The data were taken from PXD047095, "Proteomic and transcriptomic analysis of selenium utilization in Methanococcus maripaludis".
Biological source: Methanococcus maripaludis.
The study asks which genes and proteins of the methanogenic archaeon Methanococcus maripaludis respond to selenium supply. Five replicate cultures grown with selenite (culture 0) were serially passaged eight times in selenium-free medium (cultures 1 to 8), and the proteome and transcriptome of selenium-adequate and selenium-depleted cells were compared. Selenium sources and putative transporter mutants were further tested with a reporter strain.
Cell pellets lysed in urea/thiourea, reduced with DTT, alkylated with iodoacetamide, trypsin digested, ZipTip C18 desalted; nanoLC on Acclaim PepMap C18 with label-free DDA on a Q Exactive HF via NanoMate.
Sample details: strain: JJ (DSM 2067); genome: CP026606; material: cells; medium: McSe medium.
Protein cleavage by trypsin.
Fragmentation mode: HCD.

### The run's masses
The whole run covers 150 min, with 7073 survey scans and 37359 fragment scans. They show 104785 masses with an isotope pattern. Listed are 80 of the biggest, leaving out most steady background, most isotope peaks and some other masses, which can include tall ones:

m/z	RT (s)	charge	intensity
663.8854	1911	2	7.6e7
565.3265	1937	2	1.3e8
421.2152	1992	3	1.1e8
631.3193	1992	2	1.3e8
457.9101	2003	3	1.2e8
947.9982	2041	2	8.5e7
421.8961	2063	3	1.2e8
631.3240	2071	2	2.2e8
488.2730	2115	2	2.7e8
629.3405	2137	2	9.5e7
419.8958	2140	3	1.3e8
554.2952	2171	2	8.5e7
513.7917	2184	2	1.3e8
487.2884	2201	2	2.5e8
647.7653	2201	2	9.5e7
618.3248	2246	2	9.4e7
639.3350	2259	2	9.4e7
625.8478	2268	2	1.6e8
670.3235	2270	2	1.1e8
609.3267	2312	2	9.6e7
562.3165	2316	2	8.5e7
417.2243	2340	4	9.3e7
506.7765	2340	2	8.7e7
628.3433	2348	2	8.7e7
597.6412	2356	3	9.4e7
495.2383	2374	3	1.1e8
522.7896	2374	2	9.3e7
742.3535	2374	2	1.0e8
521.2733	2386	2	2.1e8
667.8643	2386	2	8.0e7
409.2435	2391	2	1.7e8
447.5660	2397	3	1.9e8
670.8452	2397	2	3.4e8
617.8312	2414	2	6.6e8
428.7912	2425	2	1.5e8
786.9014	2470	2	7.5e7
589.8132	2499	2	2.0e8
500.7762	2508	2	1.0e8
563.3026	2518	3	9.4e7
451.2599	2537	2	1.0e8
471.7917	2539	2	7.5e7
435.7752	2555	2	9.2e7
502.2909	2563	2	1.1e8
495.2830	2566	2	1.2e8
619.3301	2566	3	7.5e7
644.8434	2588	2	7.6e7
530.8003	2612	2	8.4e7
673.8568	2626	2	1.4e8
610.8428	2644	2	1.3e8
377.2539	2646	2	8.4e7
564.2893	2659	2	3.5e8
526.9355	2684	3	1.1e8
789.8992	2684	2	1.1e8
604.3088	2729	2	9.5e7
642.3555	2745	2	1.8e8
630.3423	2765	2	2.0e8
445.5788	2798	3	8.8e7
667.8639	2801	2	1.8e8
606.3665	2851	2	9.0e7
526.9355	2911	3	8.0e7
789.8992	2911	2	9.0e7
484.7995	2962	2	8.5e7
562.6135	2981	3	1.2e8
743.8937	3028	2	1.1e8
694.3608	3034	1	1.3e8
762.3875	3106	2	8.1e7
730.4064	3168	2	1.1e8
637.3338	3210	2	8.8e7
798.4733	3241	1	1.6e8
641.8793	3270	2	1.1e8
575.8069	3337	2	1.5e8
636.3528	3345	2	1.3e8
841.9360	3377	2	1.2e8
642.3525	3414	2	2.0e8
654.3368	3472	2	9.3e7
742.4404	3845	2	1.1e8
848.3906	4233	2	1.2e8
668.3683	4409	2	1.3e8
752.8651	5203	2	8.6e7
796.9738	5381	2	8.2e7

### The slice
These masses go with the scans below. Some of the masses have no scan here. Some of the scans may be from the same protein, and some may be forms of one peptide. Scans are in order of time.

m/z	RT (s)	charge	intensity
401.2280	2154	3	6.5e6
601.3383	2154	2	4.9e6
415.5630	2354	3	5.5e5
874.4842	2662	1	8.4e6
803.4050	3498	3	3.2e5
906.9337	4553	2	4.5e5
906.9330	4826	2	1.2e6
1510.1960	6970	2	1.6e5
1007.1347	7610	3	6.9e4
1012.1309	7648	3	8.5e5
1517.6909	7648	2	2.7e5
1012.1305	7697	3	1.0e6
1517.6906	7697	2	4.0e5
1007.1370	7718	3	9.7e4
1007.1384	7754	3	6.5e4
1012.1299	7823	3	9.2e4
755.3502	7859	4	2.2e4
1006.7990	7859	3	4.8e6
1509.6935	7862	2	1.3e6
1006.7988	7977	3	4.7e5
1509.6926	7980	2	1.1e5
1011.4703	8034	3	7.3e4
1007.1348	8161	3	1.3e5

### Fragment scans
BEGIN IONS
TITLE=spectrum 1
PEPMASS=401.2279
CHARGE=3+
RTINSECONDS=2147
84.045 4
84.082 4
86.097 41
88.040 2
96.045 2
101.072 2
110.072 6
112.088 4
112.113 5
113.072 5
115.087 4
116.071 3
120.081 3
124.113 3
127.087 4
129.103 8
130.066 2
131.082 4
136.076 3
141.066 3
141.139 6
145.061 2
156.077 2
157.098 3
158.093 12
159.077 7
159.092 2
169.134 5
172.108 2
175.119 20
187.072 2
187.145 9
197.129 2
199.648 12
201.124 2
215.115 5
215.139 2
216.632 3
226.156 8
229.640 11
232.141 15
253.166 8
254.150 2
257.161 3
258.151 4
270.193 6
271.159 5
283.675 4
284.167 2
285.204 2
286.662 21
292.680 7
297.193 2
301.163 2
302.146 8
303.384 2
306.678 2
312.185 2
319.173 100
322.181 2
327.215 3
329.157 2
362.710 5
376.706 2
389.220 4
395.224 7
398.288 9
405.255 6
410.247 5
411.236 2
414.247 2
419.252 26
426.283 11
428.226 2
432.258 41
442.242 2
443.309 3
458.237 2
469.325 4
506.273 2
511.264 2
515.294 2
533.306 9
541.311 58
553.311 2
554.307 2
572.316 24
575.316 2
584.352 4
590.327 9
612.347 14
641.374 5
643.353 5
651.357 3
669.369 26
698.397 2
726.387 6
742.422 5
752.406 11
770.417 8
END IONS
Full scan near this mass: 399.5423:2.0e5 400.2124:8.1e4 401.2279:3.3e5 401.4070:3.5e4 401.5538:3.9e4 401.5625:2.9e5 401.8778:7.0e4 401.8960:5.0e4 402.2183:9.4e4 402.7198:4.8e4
Best match: LRGVDAGTLSGR
Assignment confidence: 99%
Alternatives: none in contention
From: Methyl-coenzyme M reductase subunit gamma (mcrG, A0A2L1CBG2)
Peak annotations: immonium L/I (86.097), immonium D (88.040), immonium R-NH3 (112.088), b2-NH3(2+) (127.087), internal GV-CO (129.103), internal GT-CO (131.082), internal GT-H2O (141.066), internal SG (145.061), internal GV (157.098), y1-NH3 (158.093), internal GT (159.077), y1 (175.119), internal DA (187.072), internal TL-CO (187.145), internal TL-H2O (197.129), internal LS (201.124), y2-NH3 (215.115), internal TL (215.139), y4(2+) (216.632), y2 (232.141), b2-NH3 (253.166), y5-H2O(2+) (258.151), b2 (270.193), b5(2+) (271.159), y6-H2O(2+) (286.662), y3-H2O (301.163), y3-NH3 (302.146), b6(2+) (306.678), y3 (319.173), y7-H2O(2+) (322.181), b3 (327.215), b8-H2O(2+) (376.706), prec-H2O(3+) (395.224), a4 (398.288), y4-H2O (414.247), b4 (426.283), internal RGVD (428.226), y4 (432.258), y5-H2O (515.294), y5 (533.306), b5 (541.311), y6-H2O (572.316), a6 (584.352), y6 (590.327), b6 (612.347), a7 (641.374), y7-H2O (643.353), b7-H2O (651.357), b7 (669.369), a8 (742.422), b8-H2O (752.406), b8 (770.417)

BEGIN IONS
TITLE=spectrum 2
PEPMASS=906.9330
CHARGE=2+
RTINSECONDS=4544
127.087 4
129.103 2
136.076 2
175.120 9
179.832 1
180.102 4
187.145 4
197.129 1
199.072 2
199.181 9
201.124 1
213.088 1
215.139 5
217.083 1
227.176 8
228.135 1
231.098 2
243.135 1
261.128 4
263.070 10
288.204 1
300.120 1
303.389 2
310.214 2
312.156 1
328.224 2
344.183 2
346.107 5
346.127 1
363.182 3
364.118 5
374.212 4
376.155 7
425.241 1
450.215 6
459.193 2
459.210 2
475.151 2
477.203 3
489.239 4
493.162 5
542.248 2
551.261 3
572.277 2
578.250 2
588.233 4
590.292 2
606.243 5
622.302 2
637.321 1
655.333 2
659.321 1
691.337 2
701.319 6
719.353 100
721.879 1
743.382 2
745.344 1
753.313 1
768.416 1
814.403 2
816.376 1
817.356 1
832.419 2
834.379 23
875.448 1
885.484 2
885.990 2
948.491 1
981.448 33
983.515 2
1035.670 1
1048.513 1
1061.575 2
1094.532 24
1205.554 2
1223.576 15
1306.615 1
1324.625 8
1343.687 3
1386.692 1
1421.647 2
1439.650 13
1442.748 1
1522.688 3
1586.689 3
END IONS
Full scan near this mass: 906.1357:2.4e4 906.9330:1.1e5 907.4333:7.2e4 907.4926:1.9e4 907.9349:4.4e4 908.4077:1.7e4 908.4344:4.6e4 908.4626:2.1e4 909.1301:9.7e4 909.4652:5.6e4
Best match: ILM(+15.99)DTELFDPATSGMR
Assignment confidence: 99%
Alternatives: none in contention
From: Methyl-coenzyme M reductase subunit gamma (mcrG, A0A2L1CBG2)
Peak annotations: y1 (175.120), internal DT-H2O (199.072), a2 (199.181), internal DP (213.088), internal EL-CO (215.139), internal DT (217.083), b2 (227.176), internal TE (231.098), internal EL (243.135), internal LM(+15.99) (261.128), internal M(+15.99)D (263.070), b3-CH4SO (310.214), internal TEL (344.183), internal M(+15.99)DT-H2O (346.107), internal DTE (346.127), y3 (363.182), internal M(+15.99)DT (364.118), b3 (374.212), internal LM(+15.99)D (376.155), b4-CH4SO (425.241), y4 (450.215), internal DTEL (459.210), internal LM(+15.99)DT (477.203), b4 (489.239), internal M(+15.99)DTE (493.162), y5 (551.261), b5-H2O (572.277), b5 (590.292), y6 (622.302), b6-CH4SO (655.333), b6-H2O (701.319), y7 (719.353), b7-CH4SO (768.416), b7-H2O (814.403), y8-H2O (816.376), y8-NH3 (817.356), b7 (832.419), y8 (834.379), y9 (981.448), y10 (1094.532), y11 (1223.576), y12-H2O (1306.615), y12 (1324.625), b13-CH4SO (1386.692), y13-H2O (1421.647), y13 (1439.650), y14-CH4SO (1522.688), y14 (1586.689)

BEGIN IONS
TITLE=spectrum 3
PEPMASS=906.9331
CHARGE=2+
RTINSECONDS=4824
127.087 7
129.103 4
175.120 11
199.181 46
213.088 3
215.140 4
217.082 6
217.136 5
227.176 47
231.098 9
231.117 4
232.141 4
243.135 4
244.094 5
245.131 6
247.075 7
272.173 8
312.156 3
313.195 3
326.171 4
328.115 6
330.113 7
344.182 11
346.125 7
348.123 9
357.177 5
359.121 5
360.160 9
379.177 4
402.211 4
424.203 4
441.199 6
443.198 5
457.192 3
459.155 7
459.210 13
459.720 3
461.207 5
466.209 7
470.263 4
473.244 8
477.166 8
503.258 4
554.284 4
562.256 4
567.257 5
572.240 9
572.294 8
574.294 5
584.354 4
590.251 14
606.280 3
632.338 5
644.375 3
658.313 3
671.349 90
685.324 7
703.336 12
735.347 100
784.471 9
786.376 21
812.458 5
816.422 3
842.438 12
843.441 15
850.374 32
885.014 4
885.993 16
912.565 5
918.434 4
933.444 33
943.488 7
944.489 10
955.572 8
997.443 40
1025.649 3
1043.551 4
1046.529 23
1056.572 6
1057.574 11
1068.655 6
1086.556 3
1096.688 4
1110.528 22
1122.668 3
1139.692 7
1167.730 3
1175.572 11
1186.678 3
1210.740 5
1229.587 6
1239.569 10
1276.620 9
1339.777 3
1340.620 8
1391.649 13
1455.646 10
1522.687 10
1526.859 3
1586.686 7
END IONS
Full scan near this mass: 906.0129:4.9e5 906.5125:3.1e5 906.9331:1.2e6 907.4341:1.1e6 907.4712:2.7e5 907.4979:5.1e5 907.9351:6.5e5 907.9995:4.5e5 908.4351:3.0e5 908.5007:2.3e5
Same precursor as scan 2, but 5 min later. A modification may sit on another residue here, which would move the fragments between the two sites. Shared peaks include that scan's b2, y1 and y14.
Best match: ILMDTELFDPATSGM(+15.99)R
Assignment confidence: 99%
Alternatives: none in contention
From: Methyl-coenzyme M reductase subunit gamma (mcrG, A0A2L1CBG2)
Peak annotations: y1 (175.120), a2 (199.181), b2 (227.176), internal TEL-H2O (326.171), internal DTE-H2O (328.115), internal MDT-H2O (330.113), internal TEL (344.182), internal DTE (346.125), internal MDT (348.123), internal PATS (357.177), internal LMD (360.160), y3 (379.177), y4-CH4SO (402.211), internal DTEL (459.210), internal LMDT (461.207), y4 (466.209), b4 (473.244), internal MDTE (477.166), y5-CH4SO (503.258), y5 (567.257), b5 (574.294), y7-CH4SO (671.349), b6-H2O (685.324), b6 (703.336), y7 (735.347), y8-CH4SO (786.376), b7 (816.422), y8 (850.374), y9-CH4SO (933.444), y9 (997.443), y10-CH4SO (1046.529), y10 (1110.528), b10 (1175.572), y11 (1239.569), y12-CH4SO (1276.620), y12 (1340.620), y13-CH4SO (1391.649), y13 (1455.646), y14-CH4SO (1522.687), y14 (1586.686)

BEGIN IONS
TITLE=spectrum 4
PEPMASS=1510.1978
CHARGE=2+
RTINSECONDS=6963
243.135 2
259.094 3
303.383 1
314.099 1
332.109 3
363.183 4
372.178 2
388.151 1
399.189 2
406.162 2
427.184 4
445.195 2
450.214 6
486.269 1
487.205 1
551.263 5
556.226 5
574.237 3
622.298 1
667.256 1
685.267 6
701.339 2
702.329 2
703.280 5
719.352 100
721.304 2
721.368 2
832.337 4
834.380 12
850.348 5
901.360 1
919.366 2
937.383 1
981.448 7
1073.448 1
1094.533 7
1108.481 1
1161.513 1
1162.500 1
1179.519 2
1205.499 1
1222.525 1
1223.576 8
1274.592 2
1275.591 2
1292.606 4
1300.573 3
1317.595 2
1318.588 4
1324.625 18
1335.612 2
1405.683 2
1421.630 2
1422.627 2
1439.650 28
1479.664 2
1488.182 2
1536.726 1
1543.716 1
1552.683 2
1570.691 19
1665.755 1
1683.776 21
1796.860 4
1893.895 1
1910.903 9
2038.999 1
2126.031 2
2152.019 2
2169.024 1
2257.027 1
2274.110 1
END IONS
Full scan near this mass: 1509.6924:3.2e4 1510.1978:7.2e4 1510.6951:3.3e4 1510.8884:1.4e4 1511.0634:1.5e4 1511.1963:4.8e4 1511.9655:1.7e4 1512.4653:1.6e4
Best match: unknown

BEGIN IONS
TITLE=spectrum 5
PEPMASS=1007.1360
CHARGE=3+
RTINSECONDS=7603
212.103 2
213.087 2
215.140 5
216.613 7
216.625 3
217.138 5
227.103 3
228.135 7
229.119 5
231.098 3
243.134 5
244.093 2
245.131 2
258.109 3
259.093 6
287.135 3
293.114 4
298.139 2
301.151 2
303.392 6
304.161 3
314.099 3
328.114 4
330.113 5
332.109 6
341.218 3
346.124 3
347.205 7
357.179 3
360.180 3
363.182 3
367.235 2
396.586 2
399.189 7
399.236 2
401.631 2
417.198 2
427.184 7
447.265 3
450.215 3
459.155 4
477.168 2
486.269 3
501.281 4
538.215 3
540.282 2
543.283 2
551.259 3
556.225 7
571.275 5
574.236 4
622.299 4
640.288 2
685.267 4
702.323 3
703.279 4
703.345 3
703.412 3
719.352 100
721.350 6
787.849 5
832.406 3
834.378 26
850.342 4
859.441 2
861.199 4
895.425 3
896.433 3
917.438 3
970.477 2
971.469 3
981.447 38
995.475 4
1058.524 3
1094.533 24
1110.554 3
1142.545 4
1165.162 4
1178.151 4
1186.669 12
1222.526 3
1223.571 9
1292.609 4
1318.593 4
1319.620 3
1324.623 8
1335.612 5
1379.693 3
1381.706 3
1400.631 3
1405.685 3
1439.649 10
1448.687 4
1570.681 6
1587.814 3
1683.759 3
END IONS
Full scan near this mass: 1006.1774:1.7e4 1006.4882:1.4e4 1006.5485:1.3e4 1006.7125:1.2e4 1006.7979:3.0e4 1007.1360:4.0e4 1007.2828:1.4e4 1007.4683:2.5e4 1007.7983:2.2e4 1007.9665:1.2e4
Best match: no reliable match

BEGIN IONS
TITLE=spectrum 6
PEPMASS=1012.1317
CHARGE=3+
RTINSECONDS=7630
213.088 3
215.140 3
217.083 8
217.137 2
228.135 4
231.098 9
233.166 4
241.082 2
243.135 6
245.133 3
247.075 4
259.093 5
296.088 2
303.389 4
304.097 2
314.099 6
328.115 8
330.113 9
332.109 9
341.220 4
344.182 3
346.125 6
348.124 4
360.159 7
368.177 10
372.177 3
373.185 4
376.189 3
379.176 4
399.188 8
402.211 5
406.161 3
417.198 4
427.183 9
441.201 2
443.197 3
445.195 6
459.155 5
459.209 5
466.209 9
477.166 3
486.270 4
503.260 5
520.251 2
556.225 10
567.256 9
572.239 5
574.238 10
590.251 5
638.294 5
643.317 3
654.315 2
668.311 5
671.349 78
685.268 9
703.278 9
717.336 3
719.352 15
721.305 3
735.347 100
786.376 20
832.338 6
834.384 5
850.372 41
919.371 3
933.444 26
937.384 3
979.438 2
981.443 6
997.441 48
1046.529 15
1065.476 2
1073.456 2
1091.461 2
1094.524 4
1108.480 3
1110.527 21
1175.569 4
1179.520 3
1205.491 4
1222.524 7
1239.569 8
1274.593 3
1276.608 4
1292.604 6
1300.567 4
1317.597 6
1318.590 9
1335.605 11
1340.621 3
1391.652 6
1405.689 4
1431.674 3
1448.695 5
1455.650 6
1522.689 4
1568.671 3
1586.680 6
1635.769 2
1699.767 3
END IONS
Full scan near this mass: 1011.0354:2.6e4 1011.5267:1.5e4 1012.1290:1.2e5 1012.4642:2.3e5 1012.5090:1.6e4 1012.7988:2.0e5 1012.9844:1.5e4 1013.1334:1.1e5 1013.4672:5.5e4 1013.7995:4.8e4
Best match: none found

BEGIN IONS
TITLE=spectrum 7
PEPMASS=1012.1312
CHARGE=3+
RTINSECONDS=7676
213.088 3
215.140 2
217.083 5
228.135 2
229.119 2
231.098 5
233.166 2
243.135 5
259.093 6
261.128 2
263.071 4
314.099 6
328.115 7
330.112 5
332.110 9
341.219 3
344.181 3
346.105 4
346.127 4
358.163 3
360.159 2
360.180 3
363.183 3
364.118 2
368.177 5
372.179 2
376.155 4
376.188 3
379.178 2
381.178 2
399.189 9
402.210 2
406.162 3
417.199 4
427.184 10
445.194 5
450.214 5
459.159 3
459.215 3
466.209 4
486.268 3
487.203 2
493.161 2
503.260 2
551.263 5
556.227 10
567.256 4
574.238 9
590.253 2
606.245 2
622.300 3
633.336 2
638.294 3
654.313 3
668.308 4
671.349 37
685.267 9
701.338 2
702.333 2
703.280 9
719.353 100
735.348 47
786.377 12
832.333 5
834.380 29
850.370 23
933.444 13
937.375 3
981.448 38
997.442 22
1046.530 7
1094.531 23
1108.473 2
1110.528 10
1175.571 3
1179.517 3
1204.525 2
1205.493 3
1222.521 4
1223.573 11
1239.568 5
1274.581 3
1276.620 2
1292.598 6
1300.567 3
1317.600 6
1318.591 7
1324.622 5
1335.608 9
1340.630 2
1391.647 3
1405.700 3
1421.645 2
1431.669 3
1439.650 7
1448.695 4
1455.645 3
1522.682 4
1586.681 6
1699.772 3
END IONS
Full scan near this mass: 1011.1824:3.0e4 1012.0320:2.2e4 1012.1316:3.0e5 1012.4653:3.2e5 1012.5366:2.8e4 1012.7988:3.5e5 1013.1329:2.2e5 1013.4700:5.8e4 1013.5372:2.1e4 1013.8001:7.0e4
Relative to scan 2, this peptide measures about 1221.52 Da heavier. Recurring here: that scan's y7, y8, y9, y10, y11, y12, y13 and y14. Shifted by that mass: scan 2's b2 to 1448.695 (b12 here).
Best match: ESDLEEFSK(+43.01)NILM(+15.99)DTELFDPATSGMR
Assignment confidence: 90%
Alternatives: none in contention
From: Methyl-coenzyme M reductase subunit gamma (mcrG, A0A2L1CBG2)
Peak annotations: internal DP (213.088), internal LE-CO (215.140), b2 (217.083), internal NI (228.135), internal DL (229.119), internal TE (231.098), internal LE (243.135), internal EE (259.093), internal LM(+15.99) (261.128), internal M(+15.99)D (263.071), b3-H2O (314.099), internal DTE-H2O (328.115), b3 (332.110), internal NIL (341.219), internal TEL (344.181), internal M(+15.99)DT-H2O (346.105), internal DTE (346.127), internal DLE (358.163), internal FDP (360.159), y7(2+) (360.180), y3 (363.183), internal M(+15.99)DT (364.118), internal LEE (372.179), internal LM(+15.99)D (376.155), internal LFD (376.188), internal EEF (406.162), a4 (417.199), b4-H2O (427.184), b4 (445.194), y4 (450.214), internal SK(+43.01)NI (486.268), internal DLEE (487.203), internal M(+15.99)DTE (493.161), y5 (551.263), b5-H2O (556.227), b5 (574.238), y6 (622.300), b11(2+) (668.308), b6-H2O (685.267), y7-H2O (701.338), y7-NH3 (702.333), b6 (703.280), y7 (719.353), b7-H2O (832.333), y8 (834.380), b8 (937.375), y9 (981.448), y10 (1094.531), b9 (1108.473), b10-H2O (1204.525), b10-NH3 (1205.493), b10 (1222.521), y11 (1223.573), b11-H2O (1317.600), b11-NH3 (1318.591), y12 (1324.622), b11 (1335.608), y13-H2O (1421.645), b12-NH3 (1431.669), y13 (1439.650), b12 (1448.695), y14-CH4SO (1522.682), y14 (1586.681), y15 (1699.772)

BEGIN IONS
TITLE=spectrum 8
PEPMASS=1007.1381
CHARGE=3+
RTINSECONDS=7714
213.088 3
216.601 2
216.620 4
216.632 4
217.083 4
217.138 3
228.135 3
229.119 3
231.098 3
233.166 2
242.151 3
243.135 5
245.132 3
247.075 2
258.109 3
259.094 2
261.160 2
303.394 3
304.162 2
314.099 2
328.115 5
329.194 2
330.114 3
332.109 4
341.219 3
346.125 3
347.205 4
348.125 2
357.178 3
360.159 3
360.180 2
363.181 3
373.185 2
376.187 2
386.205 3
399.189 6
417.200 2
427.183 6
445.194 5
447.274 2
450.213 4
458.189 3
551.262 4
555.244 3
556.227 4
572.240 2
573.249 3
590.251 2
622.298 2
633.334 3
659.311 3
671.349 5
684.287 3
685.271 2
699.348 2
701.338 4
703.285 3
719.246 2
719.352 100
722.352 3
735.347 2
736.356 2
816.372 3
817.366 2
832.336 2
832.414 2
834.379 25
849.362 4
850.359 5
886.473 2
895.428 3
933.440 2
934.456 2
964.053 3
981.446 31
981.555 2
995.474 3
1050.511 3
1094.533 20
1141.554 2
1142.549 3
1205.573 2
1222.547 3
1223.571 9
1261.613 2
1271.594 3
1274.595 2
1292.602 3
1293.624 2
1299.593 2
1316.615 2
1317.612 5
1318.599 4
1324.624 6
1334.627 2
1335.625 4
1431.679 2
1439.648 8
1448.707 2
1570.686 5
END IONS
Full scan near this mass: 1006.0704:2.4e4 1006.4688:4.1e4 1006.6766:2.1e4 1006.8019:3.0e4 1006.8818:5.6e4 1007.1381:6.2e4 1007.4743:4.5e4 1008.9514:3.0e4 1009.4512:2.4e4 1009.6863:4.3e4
Best match: not identified

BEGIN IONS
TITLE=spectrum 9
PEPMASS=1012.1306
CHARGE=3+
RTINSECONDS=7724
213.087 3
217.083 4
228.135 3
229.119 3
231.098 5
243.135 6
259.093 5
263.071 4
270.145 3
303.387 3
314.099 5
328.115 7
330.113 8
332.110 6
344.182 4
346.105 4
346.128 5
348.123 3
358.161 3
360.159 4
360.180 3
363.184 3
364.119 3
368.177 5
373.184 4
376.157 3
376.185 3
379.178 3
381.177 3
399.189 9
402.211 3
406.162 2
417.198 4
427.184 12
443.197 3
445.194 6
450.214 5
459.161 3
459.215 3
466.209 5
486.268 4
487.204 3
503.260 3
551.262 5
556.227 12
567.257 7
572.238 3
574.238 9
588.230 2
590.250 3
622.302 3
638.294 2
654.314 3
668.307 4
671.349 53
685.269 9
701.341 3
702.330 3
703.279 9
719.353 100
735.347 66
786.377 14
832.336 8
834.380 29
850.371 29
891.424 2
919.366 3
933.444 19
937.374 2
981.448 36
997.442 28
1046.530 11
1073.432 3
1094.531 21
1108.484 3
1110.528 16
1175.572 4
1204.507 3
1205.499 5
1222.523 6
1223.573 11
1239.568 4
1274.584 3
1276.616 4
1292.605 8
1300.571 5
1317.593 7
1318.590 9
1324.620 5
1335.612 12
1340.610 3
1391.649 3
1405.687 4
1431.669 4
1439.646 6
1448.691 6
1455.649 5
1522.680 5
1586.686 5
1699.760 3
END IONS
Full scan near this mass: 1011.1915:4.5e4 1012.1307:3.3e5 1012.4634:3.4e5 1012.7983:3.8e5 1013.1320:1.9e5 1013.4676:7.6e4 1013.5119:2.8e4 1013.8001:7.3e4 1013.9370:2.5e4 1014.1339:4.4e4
Same precursor as scan 7. The peaks in common include scan 7's y8, y9, y10, y11, y12, y13, y14 and y15.
Best match: ESDLEEFSK(+43.01)NILM(+15.99)DTELFDPATSGMR
Assignment confidence: 90%
Alternatives: none in contention
From: Methyl-coenzyme M reductase subunit gamma (mcrG, A0A2L1CBG2)
Peak annotations: internal DP (213.087), b2 (217.083), internal NI (228.135), internal DL (229.119), internal TE (231.098), internal LE (243.135), internal EE (259.093), internal M(+15.99)D (263.071), internal PAT (270.145), b3-H2O (314.099), internal DTE-H2O (328.115), b3 (332.110), internal TEL (344.182), internal M(+15.99)DT-H2O (346.105), internal DTE (346.128), internal DLE (358.161), internal FDP (360.159), y7(2+) (360.180), y3 (363.184), internal M(+15.99)DT (364.119), internal SK(+43.01)N (373.184), internal LM(+15.99)D (376.157), internal LFD (376.185), internal EEF (406.162), a4 (417.198), b4-H2O (427.184), b4 (445.194), y4 (450.214), internal SK(+43.01)NI (486.268), internal DLEE (487.204), y5 (551.262), b5-H2O (556.227), b5 (574.238), y6 (622.302), b11(2+) (668.307), b6-H2O (685.269), y7-H2O (701.341), y7-NH3 (702.330), b6 (703.279), y7 (719.353), b7-H2O (832.336), y8 (834.380), b8-H2O (919.366), b8 (937.374), y9 (981.448), y10 (1094.531), b9 (1108.484), b10-H2O (1204.507), b10-NH3 (1205.499), b10 (1222.523), y11 (1223.573), b11-H2O (1317.593), b11-NH3 (1318.590), y12 (1324.620), b11 (1335.612), b12-NH3 (1431.669), y13 (1439.646), b12 (1448.691), y14-CH4SO (1522.680), y14 (1586.686), y15 (1699.760)

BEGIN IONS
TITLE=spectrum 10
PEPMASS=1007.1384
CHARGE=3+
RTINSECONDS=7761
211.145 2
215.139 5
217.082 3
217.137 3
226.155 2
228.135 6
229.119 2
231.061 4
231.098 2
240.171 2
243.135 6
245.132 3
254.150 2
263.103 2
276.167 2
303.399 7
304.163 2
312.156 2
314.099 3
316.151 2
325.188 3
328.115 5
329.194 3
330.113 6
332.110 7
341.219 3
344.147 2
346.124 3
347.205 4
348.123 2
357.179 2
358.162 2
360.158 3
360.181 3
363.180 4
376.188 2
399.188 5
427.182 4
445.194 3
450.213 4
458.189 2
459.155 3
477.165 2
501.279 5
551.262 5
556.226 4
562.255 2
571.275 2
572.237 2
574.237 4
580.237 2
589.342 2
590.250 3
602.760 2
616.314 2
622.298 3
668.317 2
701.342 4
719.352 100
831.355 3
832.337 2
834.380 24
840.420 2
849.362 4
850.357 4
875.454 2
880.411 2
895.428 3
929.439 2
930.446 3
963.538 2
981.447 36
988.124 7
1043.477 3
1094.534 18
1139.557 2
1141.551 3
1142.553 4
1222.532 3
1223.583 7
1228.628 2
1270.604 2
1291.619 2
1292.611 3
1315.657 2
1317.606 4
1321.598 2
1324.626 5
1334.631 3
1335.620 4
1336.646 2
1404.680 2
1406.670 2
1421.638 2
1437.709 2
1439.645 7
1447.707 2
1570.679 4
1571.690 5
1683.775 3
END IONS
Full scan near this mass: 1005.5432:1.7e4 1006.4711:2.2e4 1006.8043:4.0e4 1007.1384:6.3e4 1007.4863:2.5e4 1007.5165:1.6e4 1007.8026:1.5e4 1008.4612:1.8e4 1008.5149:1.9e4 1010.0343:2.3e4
Best match: ESDLEE(+14.02)FSK(+14.02)NILM(+15.99)DTELFDPATSGMR
Assignment confidence: 30%
Alternatives: none in contention
From: Methyl-coenzyme M reductase subunit gamma (mcrG, A0A2L1CBG2), if the peptide is right
Peak annotations: internal LE-CO (215.139), b2 (217.082), internal NI (228.135), internal DL (229.119), internal TE (231.098), internal LE (243.135), internal FD (263.103), b3-H2O (314.099), internal SDL (316.151), internal DTE-H2O (328.115), b3 (332.110), internal NIL (341.219), internal DTE (346.124), internal PATS (357.179), internal DLE (358.162), internal FDP (360.158), y7(2+) (360.181), y3 (363.180), internal LFD (376.188), b4-H2O (427.182), b4 (445.194), y4 (450.213), y5 (551.262), b5-H2O (556.226), b5 (574.237), y6 (622.298), y7-H2O (701.342), y7 (719.352), y8 (834.380), y9 (981.447), y10 (1094.534), y11 (1223.583), y12 (1324.626), y13-H2O (1421.638), y13 (1439.645)

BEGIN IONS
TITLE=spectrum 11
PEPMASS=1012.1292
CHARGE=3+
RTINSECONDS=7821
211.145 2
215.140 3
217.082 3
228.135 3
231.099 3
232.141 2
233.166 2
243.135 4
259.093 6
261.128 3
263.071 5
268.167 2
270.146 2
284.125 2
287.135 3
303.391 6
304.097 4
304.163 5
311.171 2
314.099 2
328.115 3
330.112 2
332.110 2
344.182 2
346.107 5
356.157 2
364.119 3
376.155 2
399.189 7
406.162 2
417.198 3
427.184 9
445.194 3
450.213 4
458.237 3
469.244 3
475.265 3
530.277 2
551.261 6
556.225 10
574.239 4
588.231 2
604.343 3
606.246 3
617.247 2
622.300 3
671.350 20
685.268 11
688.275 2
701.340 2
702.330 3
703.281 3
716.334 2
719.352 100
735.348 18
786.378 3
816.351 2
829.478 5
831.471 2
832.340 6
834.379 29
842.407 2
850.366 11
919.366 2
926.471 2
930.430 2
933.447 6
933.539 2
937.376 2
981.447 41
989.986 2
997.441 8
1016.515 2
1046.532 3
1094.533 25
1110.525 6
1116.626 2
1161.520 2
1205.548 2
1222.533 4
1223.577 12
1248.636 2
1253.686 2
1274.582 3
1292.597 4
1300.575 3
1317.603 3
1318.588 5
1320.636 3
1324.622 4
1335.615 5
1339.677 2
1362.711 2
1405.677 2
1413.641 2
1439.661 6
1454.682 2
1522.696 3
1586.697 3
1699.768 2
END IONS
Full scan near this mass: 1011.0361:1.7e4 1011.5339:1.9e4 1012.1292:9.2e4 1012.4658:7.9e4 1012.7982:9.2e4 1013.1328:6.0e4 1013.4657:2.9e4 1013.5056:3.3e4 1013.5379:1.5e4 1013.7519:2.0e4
Best match: unknown

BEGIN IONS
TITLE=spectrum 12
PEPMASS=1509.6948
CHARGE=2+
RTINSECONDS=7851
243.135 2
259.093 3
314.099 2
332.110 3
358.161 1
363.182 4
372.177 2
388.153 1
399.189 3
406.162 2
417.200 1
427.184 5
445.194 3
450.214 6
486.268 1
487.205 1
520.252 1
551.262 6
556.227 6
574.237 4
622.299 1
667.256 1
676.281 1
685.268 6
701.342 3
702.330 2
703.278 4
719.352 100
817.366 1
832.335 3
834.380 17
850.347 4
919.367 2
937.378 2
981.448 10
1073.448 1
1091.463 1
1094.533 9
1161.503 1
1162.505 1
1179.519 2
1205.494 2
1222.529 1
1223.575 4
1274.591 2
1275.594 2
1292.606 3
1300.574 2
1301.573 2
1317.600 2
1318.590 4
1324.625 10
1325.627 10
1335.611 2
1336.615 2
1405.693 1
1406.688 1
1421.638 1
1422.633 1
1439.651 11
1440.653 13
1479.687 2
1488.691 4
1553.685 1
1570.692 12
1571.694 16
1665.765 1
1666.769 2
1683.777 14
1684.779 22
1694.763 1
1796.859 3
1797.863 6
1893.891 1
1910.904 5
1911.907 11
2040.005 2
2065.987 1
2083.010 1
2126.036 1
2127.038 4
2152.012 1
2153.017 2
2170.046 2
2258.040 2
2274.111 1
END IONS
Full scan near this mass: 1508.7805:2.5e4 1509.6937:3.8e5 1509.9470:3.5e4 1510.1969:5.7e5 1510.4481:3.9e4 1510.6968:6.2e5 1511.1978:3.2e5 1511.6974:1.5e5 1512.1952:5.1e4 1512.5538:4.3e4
Against scan 9, this peptide measures about 15.99 Da lighter. The peaks in common include that scan's y6, y7, y8, y9, y10, y11, y12 and y13. Shifted by that mass: that scan's y14 to 1570.692, y15 to 1683.777.
Best match: ESDLEEFSK(+43.01)NILMDTELFDPATSGMR
Assignment confidence: 90%
Alternatives: none in contention
From: Methyl-coenzyme M reductase subunit gamma (mcrG, A0A2L1CBG2)
Peak annotations: internal LE (243.135), internal EE (259.093), b3-H2O (314.099), b3 (332.110), internal DLE (358.161), y3 (363.182), internal LEE (372.177), internal EEF-H2O (388.153), internal EEF (406.162), a4 (417.200), b4-H2O (427.184), b4 (445.194), y4 (450.214), internal SK(+43.01)NI (486.268), internal DLEE (487.205), internal FSK(+43.01)N (520.252), y5 (551.262), b5-H2O (556.227), b5 (574.237), y6 (622.299), b6-H2O (685.268), y7-H2O (701.342), y7-NH3 (702.330), b6 (703.278), y7 (719.352), b7-H2O (832.335), y8 (834.380), b7 (850.347), b8-H2O (919.367), b8 (937.378), y9 (981.448), b9-NH3 (1091.463), y10 (1094.533), b10-NH3 (1205.494), b10 (1222.529), y11 (1223.575), b11-H2O (1317.600), b11-NH3 (1318.590), y12 (1324.625), y12 13C (1325.627), b11 (1335.611), b11 13C (1336.615), y13-H2O (1421.638), b25(2+) (1422.633), y13 (1439.651), y13 13C (1440.653), y14 (1570.692), y14 13C (1571.694), y15-H2O (1665.765), a14 (1666.769), y15 (1683.777), y15 13C (1684.779), b14 (1694.763), y16 (1796.859), y16 13C (1797.863), y17-NH3 (1893.891), y17 (1910.904), y17 13C (1911.907), y19-NH3 (2152.012), y19-NH3 13C (2153.017)

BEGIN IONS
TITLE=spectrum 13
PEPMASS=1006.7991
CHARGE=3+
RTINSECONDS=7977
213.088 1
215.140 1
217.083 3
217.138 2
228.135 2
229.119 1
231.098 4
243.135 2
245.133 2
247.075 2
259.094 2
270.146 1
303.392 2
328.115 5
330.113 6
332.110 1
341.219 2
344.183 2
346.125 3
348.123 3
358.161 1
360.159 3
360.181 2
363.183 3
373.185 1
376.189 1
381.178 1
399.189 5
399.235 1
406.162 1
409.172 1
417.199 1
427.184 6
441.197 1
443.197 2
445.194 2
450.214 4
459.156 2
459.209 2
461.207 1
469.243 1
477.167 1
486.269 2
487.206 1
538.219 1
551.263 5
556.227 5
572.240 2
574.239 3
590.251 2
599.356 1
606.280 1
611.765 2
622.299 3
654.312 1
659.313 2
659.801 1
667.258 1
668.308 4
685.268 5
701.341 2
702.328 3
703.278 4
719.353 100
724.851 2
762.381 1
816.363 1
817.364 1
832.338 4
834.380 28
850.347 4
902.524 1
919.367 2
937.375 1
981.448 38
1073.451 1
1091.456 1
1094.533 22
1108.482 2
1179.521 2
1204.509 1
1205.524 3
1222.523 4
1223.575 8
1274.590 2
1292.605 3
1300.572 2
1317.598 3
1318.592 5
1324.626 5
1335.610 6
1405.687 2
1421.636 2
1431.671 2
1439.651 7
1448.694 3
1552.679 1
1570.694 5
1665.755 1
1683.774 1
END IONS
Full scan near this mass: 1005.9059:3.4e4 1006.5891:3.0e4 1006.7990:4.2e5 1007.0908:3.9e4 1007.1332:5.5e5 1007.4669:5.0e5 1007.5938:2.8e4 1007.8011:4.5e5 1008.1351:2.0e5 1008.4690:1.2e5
Same neutral mass as scan 12, in a different charge state, but 2 min later. The peaks in common include scan 12's y8, y9, y10, y11, y12, y13, y14 and y15.
Best match: ESDLEEFSK(+43.01)NILMDTELFDPATSGMR
Assignment confidence: 90%
Alternatives: none in contention
From: Methyl-coenzyme M reductase subunit gamma (mcrG, A0A2L1CBG2)
Peak annotations: internal DP (213.088), internal LE-CO (215.140), b2 (217.083), internal LM-CO (217.138), internal NI (228.135), internal DL (229.119), internal TE (231.098), internal LE (243.135), internal LM (245.133), internal MD (247.075), internal EE (259.094), internal PAT (270.146), internal DTE-H2O (328.115), internal MDT-H2O (330.113), b3 (332.110), internal NIL (341.219), internal TEL (344.183), internal DTE (346.125), internal MDT (348.123), internal DLE (358.161), internal LMD (360.159), y7(2+) (360.181), y3 (363.183), internal SK(+43.01)N (373.185), internal LFD (376.189), internal K(+43.01)NI (399.235), internal EEF (406.162), a4 (417.199), b4-H2O (427.184), b4 (445.194), y4 (450.214), internal DTEL (459.209), internal LMDT (461.207), internal MDTE (477.167), internal SK(+43.01)NI (486.269), internal DLEE (487.206), y5 (551.263), b5-H2O (556.227), b5 (574.239), b10(2+) (611.765), y6 (622.299), b11-NH3(2+) (659.801), b11(2+) (668.308), b6-H2O (685.268), y7-H2O (701.341), y7-NH3 (702.328), b6 (703.278), y7 (719.353), b12(2+) (724.851), y8-H2O (816.363), b7-H2O (832.338), y8 (834.380), b7 (850.347), b8-H2O (919.367), b8 (937.375), y9 (981.448), b9-NH3 (1091.456), y10 (1094.533), b9 (1108.482), b10-H2O (1204.509), b10 (1222.523), y11 (1223.575), b11-H2O (1317.598), b11-NH3 (1318.592), y12 (1324.626), b11 (1335.610), y13-H2O (1421.636), b12-NH3 (1431.671), y13 (1439.651), b12 (1448.694), y14-H2O (1552.679), y14 (1570.694), y15-H2O (1665.755), y15 (1683.774)

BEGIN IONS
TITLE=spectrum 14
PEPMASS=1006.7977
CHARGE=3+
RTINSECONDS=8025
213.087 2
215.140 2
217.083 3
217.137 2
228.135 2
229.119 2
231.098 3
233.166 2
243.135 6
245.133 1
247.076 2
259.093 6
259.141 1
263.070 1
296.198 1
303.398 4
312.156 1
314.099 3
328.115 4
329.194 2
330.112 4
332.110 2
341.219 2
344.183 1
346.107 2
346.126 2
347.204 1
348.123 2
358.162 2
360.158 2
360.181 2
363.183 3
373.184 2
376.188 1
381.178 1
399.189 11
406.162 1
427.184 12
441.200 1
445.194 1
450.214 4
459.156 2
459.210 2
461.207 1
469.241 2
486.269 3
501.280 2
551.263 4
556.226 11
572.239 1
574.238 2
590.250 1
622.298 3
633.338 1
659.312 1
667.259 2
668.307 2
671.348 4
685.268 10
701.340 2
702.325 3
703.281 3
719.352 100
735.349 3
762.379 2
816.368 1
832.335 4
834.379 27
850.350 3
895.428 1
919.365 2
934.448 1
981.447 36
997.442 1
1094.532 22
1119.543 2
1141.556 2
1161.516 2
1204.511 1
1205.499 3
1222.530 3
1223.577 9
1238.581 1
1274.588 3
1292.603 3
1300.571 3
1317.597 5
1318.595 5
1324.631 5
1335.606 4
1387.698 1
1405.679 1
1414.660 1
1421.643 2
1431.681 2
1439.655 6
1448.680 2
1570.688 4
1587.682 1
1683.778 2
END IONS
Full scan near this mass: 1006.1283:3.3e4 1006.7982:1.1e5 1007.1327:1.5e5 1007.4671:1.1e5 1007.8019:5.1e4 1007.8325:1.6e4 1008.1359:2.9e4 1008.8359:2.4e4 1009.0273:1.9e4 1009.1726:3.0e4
Same neutral mass as scan 12, in a different charge state, but 3 min later. Shared peaks include that scan's y8, y9, y10, y11, y12, y13, y14 and y15.
Best match: ESDLEEFSK(+43.01)NILMDTELFDPATSGMR
Assignment confidence: 90%
Alternatives: none in contention
From: Methyl-coenzyme M reductase subunit gamma (mcrG, A0A2L1CBG2)
Peak annotations: internal DP (213.087), internal LE-CO (215.140), b2 (217.083), internal LM-CO (217.137), internal NI (228.135), internal DL (229.119), internal TE (231.098), internal LE (243.135), internal LM (245.133), internal MD (247.076), internal EE (259.093), internal SK(+43.01) (259.141), b3-H2O (314.099), internal DTE-H2O (328.115), internal MDT-H2O (330.112), b3 (332.110), internal NIL (341.219), internal TEL (344.183), internal DTE (346.126), internal MDT (348.123), internal DLE (358.162), internal LMD (360.158), y7(2+) (360.181), y3 (363.183), internal SK(+43.01)N (373.184), internal LFD (376.188), internal EEF (406.162), b4-H2O (427.184), b4 (445.194), y4 (450.214), internal DTEL (459.210), internal LMDT (461.207), internal SK(+43.01)NI (486.269), y5 (551.263), b5-H2O (556.226), b5 (574.238), y6 (622.298), b11(2+) (668.307), b6-H2O (685.268), y7-H2O (701.340), y7-NH3 (702.325), b6 (703.281), y7 (719.352), y8-H2O (816.368), b7-H2O (832.335), y8 (834.379), b7 (850.350), b8-H2O (919.365), y9 (981.447), y10 (1094.532), b10-H2O (1204.511), b10-NH3 (1205.499), b10 (1222.530), y11 (1223.577), b11-H2O (1317.597), b11-NH3 (1318.595), y12 (1324.631), b11 (1335.606), y13-H2O (1421.643), b12-NH3 (1431.681), y13 (1439.655), b12 (1448.680), y14 (1570.688), y15 (1683.778)

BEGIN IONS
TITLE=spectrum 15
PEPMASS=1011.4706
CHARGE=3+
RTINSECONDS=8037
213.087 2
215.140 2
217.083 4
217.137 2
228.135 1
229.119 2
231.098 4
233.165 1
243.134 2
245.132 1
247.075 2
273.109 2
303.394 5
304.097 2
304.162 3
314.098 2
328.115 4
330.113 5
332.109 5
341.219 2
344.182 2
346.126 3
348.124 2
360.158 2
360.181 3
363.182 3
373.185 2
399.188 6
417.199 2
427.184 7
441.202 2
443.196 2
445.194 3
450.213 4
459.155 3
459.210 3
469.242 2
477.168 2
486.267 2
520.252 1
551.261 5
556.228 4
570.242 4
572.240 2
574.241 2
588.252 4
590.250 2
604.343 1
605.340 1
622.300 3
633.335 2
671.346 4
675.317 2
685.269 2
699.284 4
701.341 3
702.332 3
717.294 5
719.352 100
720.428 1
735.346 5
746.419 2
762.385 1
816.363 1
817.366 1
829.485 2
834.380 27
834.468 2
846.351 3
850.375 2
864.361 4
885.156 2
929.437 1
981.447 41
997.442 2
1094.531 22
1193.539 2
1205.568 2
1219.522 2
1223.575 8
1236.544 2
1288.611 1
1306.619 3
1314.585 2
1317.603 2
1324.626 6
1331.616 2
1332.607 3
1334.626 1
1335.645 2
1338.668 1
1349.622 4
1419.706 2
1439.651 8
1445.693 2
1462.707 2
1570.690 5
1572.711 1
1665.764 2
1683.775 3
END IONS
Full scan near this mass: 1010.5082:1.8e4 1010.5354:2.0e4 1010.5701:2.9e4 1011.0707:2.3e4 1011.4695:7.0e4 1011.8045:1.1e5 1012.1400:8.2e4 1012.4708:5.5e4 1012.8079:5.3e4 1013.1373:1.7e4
Against scan 13, this peptide measures about 14.01 Da heavier. Shared peaks include scan 13's y8, y9, y10, y11, y12, y13, y14 and y15. Shifted by that mass, divided by the ion's charge: scan 13's b10 to 1236.544, b11 to 1349.622, b11(2+) to 675.317, b12 to 1462.707.
Best match: ESDLEEFSK(+57.02)NILMDTELFDPATSGMR
Assignment confidence: 65%
Alternatives: ESDLEE(+57.02)FSKNILMDTELFDPATSGMR 5%
Too few site-determining ions to place the modification firmly.
From: Methyl-coenzyme M reductase subunit gamma (mcrG, A0A2L1CBG2), if the peptide is right
Peak annotations, assuming the first: internal DP (213.087), internal LE-CO (215.140), b2 (217.083), internal LM-CO (217.137), internal NI (228.135), internal DL (229.119), internal TE (231.098), internal LE (243.134), internal LM (245.132), internal MD (247.075), b3-H2O (314.098), internal DTE-H2O (328.115), internal MDT-H2O (330.113), b3 (332.109), internal NIL (341.219), internal TEL (344.182), internal DTE (346.126), internal MDT (348.124), internal LMD (360.158), y7(2+) (360.181), y3 (363.182), a4 (417.199), b4-H2O (427.184), b4 (445.194), y4 (450.213), internal DTEL (459.210), internal MDTE (477.168), y5 (551.261), b5-H2O (556.228), b5 (574.241), y6 (622.300), b11(2+) (675.317), b6-H2O (685.269), y7-H2O (701.341), y7-NH3 (702.332), y7 (719.352), y8-H2O (816.363), y8-H2O 13C (817.366), y8 (834.380), y9 (981.447), y10 (1094.531), y11-H2O (1205.568), b10-NH3 (1219.522), y11 (1223.575), b10 (1236.544), y12-H2O (1306.619), y12 (1324.626), b11-H2O (1331.616), b11-NH3 (1332.607), b11 (1349.622), y13 (1439.651), b12-NH3 (1445.693), b12 (1462.707), y14 (1570.690), y15-H2O (1665.764), y15 (1683.775)

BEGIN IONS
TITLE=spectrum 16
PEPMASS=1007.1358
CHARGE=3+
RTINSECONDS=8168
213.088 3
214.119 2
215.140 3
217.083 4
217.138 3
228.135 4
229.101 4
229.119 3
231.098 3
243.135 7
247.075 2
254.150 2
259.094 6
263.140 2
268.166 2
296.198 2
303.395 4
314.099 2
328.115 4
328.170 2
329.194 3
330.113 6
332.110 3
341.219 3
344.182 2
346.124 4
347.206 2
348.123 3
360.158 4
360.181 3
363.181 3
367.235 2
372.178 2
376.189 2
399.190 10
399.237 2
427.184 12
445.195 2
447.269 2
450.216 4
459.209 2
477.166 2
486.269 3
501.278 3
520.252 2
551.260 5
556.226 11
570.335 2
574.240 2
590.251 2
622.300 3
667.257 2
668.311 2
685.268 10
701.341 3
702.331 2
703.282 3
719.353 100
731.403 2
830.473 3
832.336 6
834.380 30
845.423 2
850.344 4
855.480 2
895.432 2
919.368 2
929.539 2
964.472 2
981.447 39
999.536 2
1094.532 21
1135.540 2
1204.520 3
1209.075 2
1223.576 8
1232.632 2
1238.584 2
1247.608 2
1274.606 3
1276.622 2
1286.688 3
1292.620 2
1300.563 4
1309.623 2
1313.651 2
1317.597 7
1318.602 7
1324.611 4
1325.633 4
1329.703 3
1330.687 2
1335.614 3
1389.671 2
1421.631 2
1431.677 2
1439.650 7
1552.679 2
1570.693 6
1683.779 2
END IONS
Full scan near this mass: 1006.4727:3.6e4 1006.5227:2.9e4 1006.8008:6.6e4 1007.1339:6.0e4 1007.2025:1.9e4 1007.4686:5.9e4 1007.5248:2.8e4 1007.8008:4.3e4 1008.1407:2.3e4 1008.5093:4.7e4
Best match: unidentified

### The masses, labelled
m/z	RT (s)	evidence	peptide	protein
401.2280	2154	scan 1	LRGVDAGTLSGR	mcrG
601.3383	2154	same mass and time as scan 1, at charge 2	LRGVDAGTLSGR	mcrG
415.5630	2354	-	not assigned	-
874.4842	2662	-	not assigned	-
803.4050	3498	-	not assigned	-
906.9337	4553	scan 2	ILM(+15.99)DTELFDPATSGMR	mcrG
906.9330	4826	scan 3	ILMDTELFDPATSGM(+15.99)R	mcrG
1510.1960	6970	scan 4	not assigned	-
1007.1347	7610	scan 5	not assigned	-
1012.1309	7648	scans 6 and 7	ESDLEEFSK(+43.01)NILM(+15.99)DTELFDPATSGMR	mcrG
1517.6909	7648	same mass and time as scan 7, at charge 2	ESDLEEFSK(+43.01)NILM(+15.99)DTELFDPATSGMR	mcrG
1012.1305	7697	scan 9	ESDLEEFSK(+43.01)NILM(+15.99)DTELFDPATSGMR	mcrG
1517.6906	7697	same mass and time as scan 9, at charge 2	ESDLEEFSK(+43.01)NILM(+15.99)DTELFDPATSGMR	mcrG
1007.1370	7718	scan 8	not assigned	-
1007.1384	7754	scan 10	ESDLEE(+14.02)FSK(+14.02)NILM(+15.99)DTELFDPATSGMR (only a guess)	mcrG, if the peptide is right
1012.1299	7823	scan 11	not assigned	-
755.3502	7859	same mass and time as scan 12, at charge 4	ESDLEEFSK(+43.01)NILMDTELFDPATSGMR	mcrG
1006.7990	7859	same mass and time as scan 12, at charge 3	ESDLEEFSK(+43.01)NILMDTELFDPATSGMR	mcrG
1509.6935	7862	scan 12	ESDLEEFSK(+43.01)NILMDTELFDPATSGMR	mcrG
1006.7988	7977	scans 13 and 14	ESDLEEFSK(+43.01)NILMDTELFDPATSGMR	mcrG
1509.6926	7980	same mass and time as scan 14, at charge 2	ESDLEEFSK(+43.01)NILMDTELFDPATSGMR	mcrG
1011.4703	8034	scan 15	ESDLEEFSK(+57.02)NILMDTELFDPATSGMR (uncertain)	mcrG, if the peptide is right
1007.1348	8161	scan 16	not assigned	-

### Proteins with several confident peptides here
- Scans 1, 2, 3, 7, 9, 12, 13 and 14: 3 peptides of Methyl-coenzyme M reductase subunit gamma (mcrG, A0A2L1CBG2). These scans cover residues 112-123 and 130-155 of its 260 residues. Scans 10 and 15 may belong here too.